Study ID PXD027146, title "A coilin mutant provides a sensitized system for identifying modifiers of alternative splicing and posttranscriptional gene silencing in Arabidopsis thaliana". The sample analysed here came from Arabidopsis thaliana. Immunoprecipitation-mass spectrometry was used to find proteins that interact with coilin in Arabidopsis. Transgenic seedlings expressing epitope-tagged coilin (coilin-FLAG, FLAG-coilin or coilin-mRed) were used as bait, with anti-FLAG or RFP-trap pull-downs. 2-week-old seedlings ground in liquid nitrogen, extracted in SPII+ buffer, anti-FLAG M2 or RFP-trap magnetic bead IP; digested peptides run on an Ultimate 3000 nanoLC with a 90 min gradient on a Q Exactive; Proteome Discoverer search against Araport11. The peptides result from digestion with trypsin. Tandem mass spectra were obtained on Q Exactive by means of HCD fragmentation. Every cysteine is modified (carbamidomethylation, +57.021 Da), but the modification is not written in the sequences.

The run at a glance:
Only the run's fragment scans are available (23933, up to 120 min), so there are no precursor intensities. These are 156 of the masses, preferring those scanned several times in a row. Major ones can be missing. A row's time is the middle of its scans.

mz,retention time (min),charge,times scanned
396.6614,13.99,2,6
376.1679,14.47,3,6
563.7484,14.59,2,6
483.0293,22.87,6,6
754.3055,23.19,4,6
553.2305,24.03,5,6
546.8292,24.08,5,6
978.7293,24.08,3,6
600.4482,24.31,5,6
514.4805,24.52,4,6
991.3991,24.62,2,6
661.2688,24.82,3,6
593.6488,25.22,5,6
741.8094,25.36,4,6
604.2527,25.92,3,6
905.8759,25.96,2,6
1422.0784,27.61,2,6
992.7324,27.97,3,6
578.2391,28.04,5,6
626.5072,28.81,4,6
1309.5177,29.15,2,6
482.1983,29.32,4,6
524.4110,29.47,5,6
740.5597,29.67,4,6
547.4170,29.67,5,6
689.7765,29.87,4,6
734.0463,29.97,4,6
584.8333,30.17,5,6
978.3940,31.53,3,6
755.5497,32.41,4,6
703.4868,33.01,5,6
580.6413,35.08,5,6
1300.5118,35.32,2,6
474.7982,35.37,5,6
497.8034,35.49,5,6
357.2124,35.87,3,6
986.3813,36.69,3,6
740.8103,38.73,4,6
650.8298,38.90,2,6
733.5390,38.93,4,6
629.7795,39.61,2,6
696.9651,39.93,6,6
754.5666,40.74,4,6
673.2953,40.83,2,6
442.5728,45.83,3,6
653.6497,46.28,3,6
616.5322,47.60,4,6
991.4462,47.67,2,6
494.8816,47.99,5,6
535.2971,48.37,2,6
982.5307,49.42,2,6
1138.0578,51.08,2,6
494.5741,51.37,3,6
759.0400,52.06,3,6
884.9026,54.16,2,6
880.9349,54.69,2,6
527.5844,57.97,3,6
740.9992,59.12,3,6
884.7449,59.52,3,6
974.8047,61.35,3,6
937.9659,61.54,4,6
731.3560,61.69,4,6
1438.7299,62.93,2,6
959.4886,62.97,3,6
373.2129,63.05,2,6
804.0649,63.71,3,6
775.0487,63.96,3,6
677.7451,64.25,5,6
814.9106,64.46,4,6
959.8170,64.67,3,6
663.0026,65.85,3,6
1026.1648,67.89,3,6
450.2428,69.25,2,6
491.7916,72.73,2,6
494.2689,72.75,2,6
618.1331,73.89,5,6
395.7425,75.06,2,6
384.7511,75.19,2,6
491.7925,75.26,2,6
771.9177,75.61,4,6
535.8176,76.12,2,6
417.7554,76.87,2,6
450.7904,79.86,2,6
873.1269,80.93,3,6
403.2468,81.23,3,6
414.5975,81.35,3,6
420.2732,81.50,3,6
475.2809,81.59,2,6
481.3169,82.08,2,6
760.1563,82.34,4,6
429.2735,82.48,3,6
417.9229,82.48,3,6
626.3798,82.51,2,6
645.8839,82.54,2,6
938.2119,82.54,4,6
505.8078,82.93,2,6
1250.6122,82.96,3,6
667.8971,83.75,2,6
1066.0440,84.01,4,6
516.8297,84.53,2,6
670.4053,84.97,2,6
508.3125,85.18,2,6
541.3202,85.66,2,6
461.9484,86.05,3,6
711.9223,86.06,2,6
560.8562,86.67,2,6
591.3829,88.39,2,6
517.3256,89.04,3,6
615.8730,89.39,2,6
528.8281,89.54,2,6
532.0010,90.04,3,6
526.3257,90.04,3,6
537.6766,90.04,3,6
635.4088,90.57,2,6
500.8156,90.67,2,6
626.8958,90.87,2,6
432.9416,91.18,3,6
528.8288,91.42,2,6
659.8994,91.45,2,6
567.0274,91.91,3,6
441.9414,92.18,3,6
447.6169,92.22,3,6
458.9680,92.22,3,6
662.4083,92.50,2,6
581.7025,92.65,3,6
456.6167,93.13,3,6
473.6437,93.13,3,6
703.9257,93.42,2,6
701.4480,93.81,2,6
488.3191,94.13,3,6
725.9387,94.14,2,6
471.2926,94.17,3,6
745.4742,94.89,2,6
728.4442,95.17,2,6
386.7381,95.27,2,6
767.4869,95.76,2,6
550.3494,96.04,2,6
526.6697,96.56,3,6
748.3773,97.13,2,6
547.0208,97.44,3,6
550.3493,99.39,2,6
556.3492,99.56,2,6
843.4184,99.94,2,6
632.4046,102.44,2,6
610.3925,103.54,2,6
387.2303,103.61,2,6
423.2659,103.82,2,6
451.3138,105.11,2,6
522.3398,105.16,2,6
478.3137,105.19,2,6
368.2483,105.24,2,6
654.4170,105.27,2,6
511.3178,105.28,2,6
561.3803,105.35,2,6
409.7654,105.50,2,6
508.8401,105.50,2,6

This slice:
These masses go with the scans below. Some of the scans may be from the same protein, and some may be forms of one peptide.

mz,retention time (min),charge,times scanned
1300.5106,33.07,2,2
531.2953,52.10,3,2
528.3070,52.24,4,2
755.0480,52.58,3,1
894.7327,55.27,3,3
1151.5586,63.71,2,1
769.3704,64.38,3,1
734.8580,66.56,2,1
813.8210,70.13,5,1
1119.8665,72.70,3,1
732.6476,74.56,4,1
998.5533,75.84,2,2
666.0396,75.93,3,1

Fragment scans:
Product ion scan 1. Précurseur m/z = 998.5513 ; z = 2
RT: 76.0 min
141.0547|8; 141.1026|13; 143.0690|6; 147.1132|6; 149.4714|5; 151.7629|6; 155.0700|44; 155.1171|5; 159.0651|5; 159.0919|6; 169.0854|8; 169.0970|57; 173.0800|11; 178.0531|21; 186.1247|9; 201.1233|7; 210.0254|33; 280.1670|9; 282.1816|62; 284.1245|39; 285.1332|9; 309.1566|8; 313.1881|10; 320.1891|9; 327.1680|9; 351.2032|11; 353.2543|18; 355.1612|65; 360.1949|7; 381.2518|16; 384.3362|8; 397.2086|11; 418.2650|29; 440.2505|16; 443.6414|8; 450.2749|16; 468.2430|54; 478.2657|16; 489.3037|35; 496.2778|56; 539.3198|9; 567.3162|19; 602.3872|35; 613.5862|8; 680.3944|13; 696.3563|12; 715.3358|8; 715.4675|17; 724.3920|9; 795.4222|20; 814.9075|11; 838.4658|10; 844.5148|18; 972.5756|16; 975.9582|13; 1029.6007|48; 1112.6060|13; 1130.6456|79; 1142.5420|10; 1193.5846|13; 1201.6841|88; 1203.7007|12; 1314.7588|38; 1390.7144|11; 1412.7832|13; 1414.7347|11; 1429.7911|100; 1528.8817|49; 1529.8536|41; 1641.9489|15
First choice: DAPALVDLATGQEILATGIK, 0.99
Ion assignments:
141.1026	internal-AP-CO
147.1132	y1
169.0970	internal-AP
282.1816	internal-PAL
284.1245	b3
327.1680	a4
355.1612	b4
381.2518	internal-PALV
418.2650	y4
440.2505	a5
468.2430	b5
489.3037	y5
496.2778	internal-PALVD
539.3198	a6
567.3162	b6
602.3872	y6
715.4675	y7
795.4222	b8
844.5148	y8
972.5756	y9
1029.6007	y10
1130.6456	y11
1201.6841	y12
1314.7588	y13
1412.7832	y14-NH3
1429.7911	y14
1528.8817	y15
1641.9489	y16

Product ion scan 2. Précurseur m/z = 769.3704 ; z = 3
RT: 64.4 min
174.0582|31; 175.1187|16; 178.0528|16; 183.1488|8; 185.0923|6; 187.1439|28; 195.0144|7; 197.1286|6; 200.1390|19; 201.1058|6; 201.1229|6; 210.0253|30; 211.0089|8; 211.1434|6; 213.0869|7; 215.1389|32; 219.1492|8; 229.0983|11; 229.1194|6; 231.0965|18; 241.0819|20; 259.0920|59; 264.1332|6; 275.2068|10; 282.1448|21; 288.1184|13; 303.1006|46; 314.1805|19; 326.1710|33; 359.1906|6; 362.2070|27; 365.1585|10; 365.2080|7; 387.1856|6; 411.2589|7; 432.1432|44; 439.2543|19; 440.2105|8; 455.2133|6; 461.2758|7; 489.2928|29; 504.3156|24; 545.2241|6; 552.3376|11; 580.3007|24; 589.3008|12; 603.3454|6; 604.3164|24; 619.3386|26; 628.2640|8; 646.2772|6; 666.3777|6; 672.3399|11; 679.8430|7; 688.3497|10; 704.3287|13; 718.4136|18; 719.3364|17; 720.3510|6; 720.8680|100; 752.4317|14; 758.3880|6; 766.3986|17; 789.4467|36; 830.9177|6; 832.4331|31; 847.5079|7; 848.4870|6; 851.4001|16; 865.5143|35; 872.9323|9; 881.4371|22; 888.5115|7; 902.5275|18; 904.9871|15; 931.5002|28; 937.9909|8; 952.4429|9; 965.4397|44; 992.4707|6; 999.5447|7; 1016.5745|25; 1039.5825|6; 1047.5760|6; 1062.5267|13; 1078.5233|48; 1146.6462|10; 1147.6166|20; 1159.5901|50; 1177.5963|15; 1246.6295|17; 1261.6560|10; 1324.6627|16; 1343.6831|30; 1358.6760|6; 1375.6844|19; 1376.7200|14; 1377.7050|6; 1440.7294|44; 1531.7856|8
First choice: (ac)-MEEITEGVNNMNLAVDTQKK, 0.99
Ion assignments:
174.0582	b1
275.2068	y2
288.1184	internal-TEG
303.1006	b2
387.1856	internal-TEGV
432.1432	b3
504.3156	y4
545.2241	b4
619.3386	y5
628.2640	b5-H2O
646.2772	b5
679.8430	y12-NH3++
688.3497	y12++
718.4136	y6
766.3986	y14++
789.4467	y7
830.9177	y15++
872.9323	y16-NH3++
881.4371	y16++
902.5275	y8
937.9909	y17++
999.5447	y9-NH3
1016.5745	y9
1147.6166	y10
1261.6560	y11
1358.6760	y12-NH3
1375.6844	y12
1531.7856	y14
Apparently also in the isolation window: AKNPLDLLPPSPMVLDDWKR, charge 3, m/z 769.08; its peaks: y1 175.1187, b2 200.1390, b3 314.1805, y3 489.2928, y4 604.3164, b7 752.4317, y6 832.4331, b8 865.5143, y7 931.5002, b11 1146.6462, y9 1159.5901, y10 1246.6295, y11 1343.6831, y12 1440.7294

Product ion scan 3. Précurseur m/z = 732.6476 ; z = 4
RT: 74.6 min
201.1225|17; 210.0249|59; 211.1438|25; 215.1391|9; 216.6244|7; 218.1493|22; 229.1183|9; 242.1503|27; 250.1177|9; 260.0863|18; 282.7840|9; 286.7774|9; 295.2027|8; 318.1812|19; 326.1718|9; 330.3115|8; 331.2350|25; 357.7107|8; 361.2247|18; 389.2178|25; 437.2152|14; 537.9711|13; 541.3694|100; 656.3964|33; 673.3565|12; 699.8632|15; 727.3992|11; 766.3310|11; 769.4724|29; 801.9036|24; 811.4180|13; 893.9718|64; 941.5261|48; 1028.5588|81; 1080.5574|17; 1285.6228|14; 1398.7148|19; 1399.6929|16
First choice: ALGFIADEKSREVLQELSGDLDPIIAK, 0.90
Ion assignments:
201.1225	y2-NH3
211.1438	internal-PI
218.1493	y2
229.1183	internal-EV
242.1503	b3
260.0863	internal-SGD
318.1812	internal-LGF
326.1718	internal-LDP
331.2350	y3
361.2247	a4
389.2178	b4
541.3694	y5
656.3964	y6
699.8632	b13-H2O++
769.4724	y7
893.9718	b16++
941.5261	y9
1028.5588	y10

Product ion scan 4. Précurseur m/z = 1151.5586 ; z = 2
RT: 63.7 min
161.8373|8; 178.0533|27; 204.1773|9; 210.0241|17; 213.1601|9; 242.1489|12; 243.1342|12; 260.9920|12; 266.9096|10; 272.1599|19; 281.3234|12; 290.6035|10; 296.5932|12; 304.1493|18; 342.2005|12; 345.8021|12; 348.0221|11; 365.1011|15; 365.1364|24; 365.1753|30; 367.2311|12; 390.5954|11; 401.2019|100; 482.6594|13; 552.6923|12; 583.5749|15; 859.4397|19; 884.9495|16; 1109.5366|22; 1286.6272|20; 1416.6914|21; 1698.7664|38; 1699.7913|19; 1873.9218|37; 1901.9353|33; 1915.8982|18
First choice: ELVVYPADEPMRESWVPPTS, 0.90
Ion assignments:
243.1342	b2
304.1493	y3
342.2005	b3
401.2019	y4
1286.6272	y11
1698.7664	y15
1873.9218	a16
1901.9353	b16

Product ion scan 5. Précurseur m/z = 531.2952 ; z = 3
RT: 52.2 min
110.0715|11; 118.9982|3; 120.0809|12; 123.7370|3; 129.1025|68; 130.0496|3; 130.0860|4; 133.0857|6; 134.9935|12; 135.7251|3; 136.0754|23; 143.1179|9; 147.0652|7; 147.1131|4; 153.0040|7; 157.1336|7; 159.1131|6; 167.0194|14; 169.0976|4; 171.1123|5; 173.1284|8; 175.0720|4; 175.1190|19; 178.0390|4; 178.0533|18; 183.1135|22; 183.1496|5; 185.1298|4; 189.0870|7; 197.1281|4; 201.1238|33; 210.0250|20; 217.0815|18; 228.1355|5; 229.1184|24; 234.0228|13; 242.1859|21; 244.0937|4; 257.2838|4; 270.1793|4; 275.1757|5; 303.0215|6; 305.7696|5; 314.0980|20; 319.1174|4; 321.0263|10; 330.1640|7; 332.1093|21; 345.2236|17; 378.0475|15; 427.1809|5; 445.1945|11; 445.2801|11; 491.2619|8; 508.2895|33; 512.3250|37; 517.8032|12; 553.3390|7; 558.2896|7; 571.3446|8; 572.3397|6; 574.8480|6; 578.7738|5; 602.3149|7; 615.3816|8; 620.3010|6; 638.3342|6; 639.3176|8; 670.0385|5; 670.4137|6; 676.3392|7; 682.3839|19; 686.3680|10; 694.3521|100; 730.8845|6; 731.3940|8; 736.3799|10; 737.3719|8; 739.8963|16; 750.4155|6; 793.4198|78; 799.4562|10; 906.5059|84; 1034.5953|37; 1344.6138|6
First choice: LDSELKLVGEYGLR, 0.99
Ion assignments:
136.0754	immonium Y
143.1179	internal-GL-CO
171.1123	internal-GL
175.1190	y1
189.0870	internal-SE-CO
201.1238	a2
217.0815	internal-SE
229.1184	b2
242.1859	internal-LK
270.1793	internal-LVG
314.0980	internal-DSE-H2O
330.1640	internal-SEL
332.1093	internal-DSE
345.2236	y3
427.1809	b4-H2O
445.1945	b4
491.2619	y4-NH3
508.2895	y4
517.8032	y9++
620.3010	y5-NH3
676.3392	y6-H2O
682.3839	y12++
686.3680	b6
694.3521	y6
730.8845	y13-H2O++
739.8963	y13++
793.4198	y7
799.4562	b7
906.5059	y8
1034.5953	y9

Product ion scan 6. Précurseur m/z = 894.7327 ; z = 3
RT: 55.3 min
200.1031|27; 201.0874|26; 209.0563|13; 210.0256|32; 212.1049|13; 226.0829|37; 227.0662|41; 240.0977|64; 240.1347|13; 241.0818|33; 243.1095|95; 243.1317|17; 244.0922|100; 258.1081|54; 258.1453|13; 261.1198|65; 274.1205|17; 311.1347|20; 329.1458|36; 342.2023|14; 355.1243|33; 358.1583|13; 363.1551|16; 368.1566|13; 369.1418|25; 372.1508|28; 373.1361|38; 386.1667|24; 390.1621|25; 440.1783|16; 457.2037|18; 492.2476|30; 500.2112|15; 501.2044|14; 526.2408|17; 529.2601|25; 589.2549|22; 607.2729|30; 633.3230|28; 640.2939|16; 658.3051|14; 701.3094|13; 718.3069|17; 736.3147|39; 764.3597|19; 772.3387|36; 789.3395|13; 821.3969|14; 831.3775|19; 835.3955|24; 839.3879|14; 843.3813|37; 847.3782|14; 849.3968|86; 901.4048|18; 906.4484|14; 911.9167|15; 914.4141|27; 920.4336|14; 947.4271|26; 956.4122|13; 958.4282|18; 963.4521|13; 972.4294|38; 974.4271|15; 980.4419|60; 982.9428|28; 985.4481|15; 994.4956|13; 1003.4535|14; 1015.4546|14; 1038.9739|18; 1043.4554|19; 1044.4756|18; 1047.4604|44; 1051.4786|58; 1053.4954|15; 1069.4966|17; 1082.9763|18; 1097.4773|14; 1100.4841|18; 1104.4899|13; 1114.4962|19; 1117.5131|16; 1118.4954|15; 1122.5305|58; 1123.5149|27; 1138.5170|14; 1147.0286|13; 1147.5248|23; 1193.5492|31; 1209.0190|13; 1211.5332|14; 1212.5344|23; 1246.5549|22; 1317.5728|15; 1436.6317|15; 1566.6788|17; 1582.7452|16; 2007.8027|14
First choice: SEKFDELMAAANEEKEAAEAQEQN, 0.99
Ion assignments:
200.1031	internal-AQ
201.0874	internal-EA
240.0977	internal-QE-H2O
240.1347	internal-EK-H2O
243.1095	y2-H2O
243.1317	internal-EL
244.0922	y2-NH3
258.1081	internal-QE
258.1453	internal-EK
261.1198	y2
274.1205	internal-MAA
311.1347	internal-EAQ-H2O
329.1458	internal-EAQ
358.1583	internal-DEL
368.1566	internal-QEQ-H2O
372.1508	y3-H2O
373.1361	y3-NH3
386.1667	internal-QEQ
390.1621	y3
457.2037	internal-AQEQ
492.2476	b4
500.2112	y4-H2O
526.2408	b9++
589.2549	y5
607.2729	b5
718.3069	y6
736.3147	b6
772.3387	y14-NH3++
789.3395	y7
831.3775	b7-H2O
843.3813	y16-NH3++
847.3782	b15++
849.3968	b7
911.9167	b16++
947.4271	b17++
974.4271	b18-NH3++
980.4419	b8
982.9428	b18++
1038.9739	b19-NH3++
1047.4604	b19++
1051.4786	b9
1082.9763	b20++
1100.4841	y10-NH3
1104.4899	b10-H2O
1117.5131	y10
1122.5305	b10
1138.5170	b21-NH3++
1147.0286	b21++
1147.5248	b21++ isotope
1193.5492	b11
1211.5332	b22++
1246.5549	y11
1436.6317	b13

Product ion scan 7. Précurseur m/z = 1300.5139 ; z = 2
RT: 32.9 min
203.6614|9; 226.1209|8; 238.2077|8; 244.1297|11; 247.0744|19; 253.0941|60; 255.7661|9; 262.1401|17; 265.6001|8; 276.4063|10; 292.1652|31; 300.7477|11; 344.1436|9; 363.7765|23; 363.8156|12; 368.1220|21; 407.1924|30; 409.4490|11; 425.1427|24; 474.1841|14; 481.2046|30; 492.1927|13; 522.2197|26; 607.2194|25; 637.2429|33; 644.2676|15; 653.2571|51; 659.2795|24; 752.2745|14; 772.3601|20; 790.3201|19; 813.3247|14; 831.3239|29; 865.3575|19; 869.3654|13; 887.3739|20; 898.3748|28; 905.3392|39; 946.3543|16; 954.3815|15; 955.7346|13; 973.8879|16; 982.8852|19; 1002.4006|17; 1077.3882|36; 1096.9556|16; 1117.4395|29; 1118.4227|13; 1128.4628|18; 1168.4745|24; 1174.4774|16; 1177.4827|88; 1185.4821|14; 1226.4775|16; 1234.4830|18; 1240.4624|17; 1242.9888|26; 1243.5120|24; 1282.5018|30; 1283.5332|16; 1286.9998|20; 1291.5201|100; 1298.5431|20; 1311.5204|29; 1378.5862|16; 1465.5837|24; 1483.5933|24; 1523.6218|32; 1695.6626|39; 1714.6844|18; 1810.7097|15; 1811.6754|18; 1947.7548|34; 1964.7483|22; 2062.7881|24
First choice: unknown

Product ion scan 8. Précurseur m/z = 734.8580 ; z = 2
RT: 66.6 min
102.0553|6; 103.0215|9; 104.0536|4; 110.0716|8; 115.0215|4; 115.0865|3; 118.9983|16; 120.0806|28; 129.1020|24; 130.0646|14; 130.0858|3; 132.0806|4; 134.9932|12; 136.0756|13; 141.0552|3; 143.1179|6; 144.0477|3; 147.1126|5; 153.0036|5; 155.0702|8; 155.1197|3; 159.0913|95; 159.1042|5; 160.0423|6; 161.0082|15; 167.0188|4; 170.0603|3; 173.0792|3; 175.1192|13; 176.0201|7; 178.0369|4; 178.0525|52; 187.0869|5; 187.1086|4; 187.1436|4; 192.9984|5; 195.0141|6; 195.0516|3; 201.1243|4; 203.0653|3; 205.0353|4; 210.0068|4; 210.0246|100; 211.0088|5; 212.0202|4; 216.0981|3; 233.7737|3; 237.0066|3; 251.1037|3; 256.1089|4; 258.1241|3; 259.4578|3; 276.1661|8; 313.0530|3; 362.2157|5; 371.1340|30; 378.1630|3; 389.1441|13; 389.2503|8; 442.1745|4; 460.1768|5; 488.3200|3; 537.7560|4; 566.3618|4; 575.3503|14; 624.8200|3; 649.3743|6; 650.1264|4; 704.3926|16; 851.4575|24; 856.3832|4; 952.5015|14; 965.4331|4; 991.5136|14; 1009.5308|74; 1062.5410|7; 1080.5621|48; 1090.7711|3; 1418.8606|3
First choice: DSWAGTFESVITR, 0.99
Ion assignments:
102.0553	immonium E
120.0806	immonium F
159.0913	immonium W
175.1192	y1
187.1086	internal-SV
203.0653	b2
258.1241	internal-WA
276.1661	y2
371.1340	b3-H2O
378.1630	internal-TFE
389.1441	b3
389.2503	y3
442.1745	b4-H2O
460.1768	b4
488.3200	y4
575.3503	y5
624.8200	y11-H2O++
704.3926	y6
851.4575	y7
952.5015	y8
991.5136	y9-H2O
1009.5308	y9
1062.5410	y10-H2O
1080.5621	y10

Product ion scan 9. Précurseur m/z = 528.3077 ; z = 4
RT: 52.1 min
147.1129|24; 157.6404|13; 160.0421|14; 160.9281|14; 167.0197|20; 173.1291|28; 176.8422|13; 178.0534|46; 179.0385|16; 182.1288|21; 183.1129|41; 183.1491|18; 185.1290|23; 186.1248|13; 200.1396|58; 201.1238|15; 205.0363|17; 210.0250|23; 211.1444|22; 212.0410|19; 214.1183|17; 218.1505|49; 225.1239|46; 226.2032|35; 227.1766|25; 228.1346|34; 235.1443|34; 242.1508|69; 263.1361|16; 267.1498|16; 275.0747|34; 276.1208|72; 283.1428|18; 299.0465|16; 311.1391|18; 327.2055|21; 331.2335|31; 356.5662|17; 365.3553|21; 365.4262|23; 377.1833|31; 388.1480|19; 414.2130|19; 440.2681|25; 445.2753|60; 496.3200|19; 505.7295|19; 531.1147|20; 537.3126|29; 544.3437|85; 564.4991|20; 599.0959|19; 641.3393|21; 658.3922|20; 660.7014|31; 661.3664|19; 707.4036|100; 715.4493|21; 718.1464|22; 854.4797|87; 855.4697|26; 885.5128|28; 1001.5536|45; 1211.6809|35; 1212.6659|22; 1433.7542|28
First choice: IQVSNTKKPLFFYVNLAK, 0.99
Ion assignments:
147.1129	y1
200.1396	y2-H2O
201.1238	y2-NH3
218.1505	y2
225.1239	b2-NH3
242.1508	b2
327.2055	internal-VNL
331.2335	y3
377.1833	internal-YVN
445.2753	y4
544.3437	y5
707.4036	y6
854.4797	y7
885.5128	y15++
1001.5536	y8
1211.6809	y10

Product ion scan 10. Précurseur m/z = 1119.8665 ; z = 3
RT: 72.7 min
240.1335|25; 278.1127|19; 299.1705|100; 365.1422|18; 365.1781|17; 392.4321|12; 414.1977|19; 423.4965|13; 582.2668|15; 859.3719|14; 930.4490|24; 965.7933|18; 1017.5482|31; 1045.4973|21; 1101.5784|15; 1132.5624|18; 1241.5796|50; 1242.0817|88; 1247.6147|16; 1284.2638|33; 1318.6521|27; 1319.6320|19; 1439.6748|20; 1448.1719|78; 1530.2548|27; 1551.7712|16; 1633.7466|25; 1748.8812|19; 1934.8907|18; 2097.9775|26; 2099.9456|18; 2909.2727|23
First choice: NIAYPTSQPMGVYSTLWEADDWATRGGLEK isolated at M+1, 0.90
Ion assignments:
299.1705	b3
414.1977	internal-PTSQ
1017.5482	y9
1132.5624	y10
1241.5796	y22++
1242.0817	y22++ isotope
1247.6147	y11
1318.6521	y12
1439.6748	y26-NH3++
1448.1719	y26++
1633.7466	y14
1934.8907	y17
2097.9775	y18

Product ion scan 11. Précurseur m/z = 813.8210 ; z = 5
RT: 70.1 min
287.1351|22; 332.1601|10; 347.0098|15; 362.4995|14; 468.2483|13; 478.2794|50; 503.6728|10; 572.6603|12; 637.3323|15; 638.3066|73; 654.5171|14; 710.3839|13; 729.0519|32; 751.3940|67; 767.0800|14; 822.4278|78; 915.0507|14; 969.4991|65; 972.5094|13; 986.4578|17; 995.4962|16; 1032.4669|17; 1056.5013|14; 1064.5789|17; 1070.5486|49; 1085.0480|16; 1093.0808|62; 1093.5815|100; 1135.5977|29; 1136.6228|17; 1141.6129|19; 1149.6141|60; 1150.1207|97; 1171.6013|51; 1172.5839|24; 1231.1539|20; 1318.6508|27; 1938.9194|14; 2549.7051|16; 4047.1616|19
First choice: LITSKDHASVQLNIGHLDANGLYTGQFTTFALCGFVR, 0.90
Ion assignments:
287.1351	internal-TGQ
468.2483	b9-H2O++
478.2794	y4
638.3066	y5
729.0519	b21+++
751.3940	y6
822.4278	y7
969.4991	y8
1064.5789	b20++
1070.5486	y9
1093.0808	b21++
1093.5815	b21++ isotope
1149.6141	b22++
1150.1207	b22++ isotope
1171.6013	y10
1231.1539	b23++
1318.6508	y11

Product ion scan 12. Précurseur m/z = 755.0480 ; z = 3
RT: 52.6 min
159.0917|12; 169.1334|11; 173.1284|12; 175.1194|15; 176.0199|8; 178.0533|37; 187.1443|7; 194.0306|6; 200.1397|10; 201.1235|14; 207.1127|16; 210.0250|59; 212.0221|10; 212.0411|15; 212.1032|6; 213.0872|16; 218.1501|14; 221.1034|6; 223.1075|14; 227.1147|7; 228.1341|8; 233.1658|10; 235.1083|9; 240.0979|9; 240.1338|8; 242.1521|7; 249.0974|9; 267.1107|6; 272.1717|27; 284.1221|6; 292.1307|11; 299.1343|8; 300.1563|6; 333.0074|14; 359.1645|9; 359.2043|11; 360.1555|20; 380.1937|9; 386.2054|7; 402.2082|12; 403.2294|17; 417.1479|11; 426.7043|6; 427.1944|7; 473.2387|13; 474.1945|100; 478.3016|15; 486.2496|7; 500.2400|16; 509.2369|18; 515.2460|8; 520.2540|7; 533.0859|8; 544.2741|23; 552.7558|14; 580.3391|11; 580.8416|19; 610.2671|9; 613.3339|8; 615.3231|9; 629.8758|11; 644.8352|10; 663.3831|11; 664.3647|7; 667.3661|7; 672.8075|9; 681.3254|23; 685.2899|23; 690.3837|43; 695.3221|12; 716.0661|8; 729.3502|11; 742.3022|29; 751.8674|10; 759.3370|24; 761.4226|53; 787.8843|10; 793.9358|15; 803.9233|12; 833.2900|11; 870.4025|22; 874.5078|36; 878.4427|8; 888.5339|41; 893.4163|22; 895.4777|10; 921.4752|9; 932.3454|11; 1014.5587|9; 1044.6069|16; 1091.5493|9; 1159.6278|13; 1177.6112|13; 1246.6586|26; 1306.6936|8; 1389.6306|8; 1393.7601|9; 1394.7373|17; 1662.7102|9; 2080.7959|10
First choice: SRDDPNGKFSDGLIAPDFLAK, 0.99
Ion assignments:
200.1397	y2-H2O
201.1235	y2-NH3
218.1501	y2
227.1147	b2-NH3
284.1221	internal-APD
359.1645	b3
360.1555	internal-PDF
426.7043	b8-H2O++
427.1944	b8-NH3++
473.2387	internal-PDFL
474.1945	b4
478.3016	y4
500.2400	b9-H2O++
509.2369	b9++
544.2741	internal-PDFLA
552.7558	b10++
610.2671	b11++
615.3231	y12-NH3++
685.2899	b6
690.3837	y6
695.3221	b13++
742.3022	b7
751.8674	b14++
761.4226	y7
870.4025	b8
874.5078	y8
893.4163	b17++
895.4777	y17++
1044.6069	y10
1159.6278	y11
1246.6586	y12
1389.6306	b13
1393.7601	y13

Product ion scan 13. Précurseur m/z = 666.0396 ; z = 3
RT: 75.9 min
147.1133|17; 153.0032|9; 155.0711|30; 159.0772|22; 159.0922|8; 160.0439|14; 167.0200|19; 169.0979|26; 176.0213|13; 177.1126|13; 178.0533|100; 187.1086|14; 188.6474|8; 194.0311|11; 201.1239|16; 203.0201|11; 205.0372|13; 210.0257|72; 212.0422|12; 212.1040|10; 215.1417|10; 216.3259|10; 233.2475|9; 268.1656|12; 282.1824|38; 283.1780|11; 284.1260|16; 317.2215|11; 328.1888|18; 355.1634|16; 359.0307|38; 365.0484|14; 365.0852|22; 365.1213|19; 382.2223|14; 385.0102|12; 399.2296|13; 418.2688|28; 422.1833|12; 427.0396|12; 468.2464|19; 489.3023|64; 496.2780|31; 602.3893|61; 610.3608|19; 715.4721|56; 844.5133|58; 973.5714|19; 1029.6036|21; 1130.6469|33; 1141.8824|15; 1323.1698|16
The same neutral mass as scan 1, in a different charge state and at about the same time. Recurring here: that scan's y1, y4, y5, y6, y7, y8, y10 and y11.
First choice: DAPALVDLATGQEILATGIK, 0.99
Ion assignments:
147.1133	y1
159.0772	a2
201.1239	y4-NH3++
282.1824	internal-PAL
284.1260	b3
317.2215	y3
328.1888	internal-LVD
355.1634	b4
418.2688	y4
468.2464	b5
489.3023	y5
496.2780	internal-PALVD
602.3893	y6
715.4721	y7
844.5133	y8
1029.6036	y10
1130.6469	y11

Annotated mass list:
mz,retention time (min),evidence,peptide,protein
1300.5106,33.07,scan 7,unassigned,-
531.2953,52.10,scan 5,LDSELKLVGEYGLR,RPS9B
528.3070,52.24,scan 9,IQVSNTKKPLFFYVNLAK,IRP5
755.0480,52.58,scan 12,SRDDPNGKFSDGLIAPDFLAK,GLL23
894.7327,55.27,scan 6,SEKFDELMAAANEEKEAAEAQEQN,IRP5
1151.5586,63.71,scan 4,ELVVYPADEPMRESWVPPTS,GLL23
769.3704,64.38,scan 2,(ac)-MEEITEGVNNMNLAVDTQKK,IRP5
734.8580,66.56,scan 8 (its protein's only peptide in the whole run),DSWAGTFESVITR,NPC4 (or a close relative) (rests on one peptide)
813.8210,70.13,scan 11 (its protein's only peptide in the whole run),LITSKDHASVQLNIGHLDANGLYTGQFTTFALCGFVR,RPS21C (rests on one peptide)
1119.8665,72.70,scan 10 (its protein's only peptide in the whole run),NIAYPTSQPMGVYSTLWEADDWATRGGLEK isolated at M+1,XTH6 (rests on one peptide)
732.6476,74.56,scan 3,ALGFIADEKSREVLQELSGDLDPIIAK,Uncharacterized protein (A0A178VJL9)
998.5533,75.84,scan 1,DAPALVDLATGQEILATGIK,At5g08670 (or a close relative)
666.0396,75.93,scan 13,DAPALVDLATGQEILATGIK,At5g08670 (or a close relative)

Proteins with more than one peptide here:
- Scans 2, 6 and 9: 3 peptides of Alba DNA/RNA-binding protein (IRP5, Q9LP53). These scans cover residues 1-20, 23-40 and 107-130 of its 130 residues.
- Scans 4 and 12: 2 peptides of Inactive GDSL esterase/lipase-like protein 23 (GLL23, Q8W4H8). These scans cover residues 68-88 and 353-372 of its 386 residues.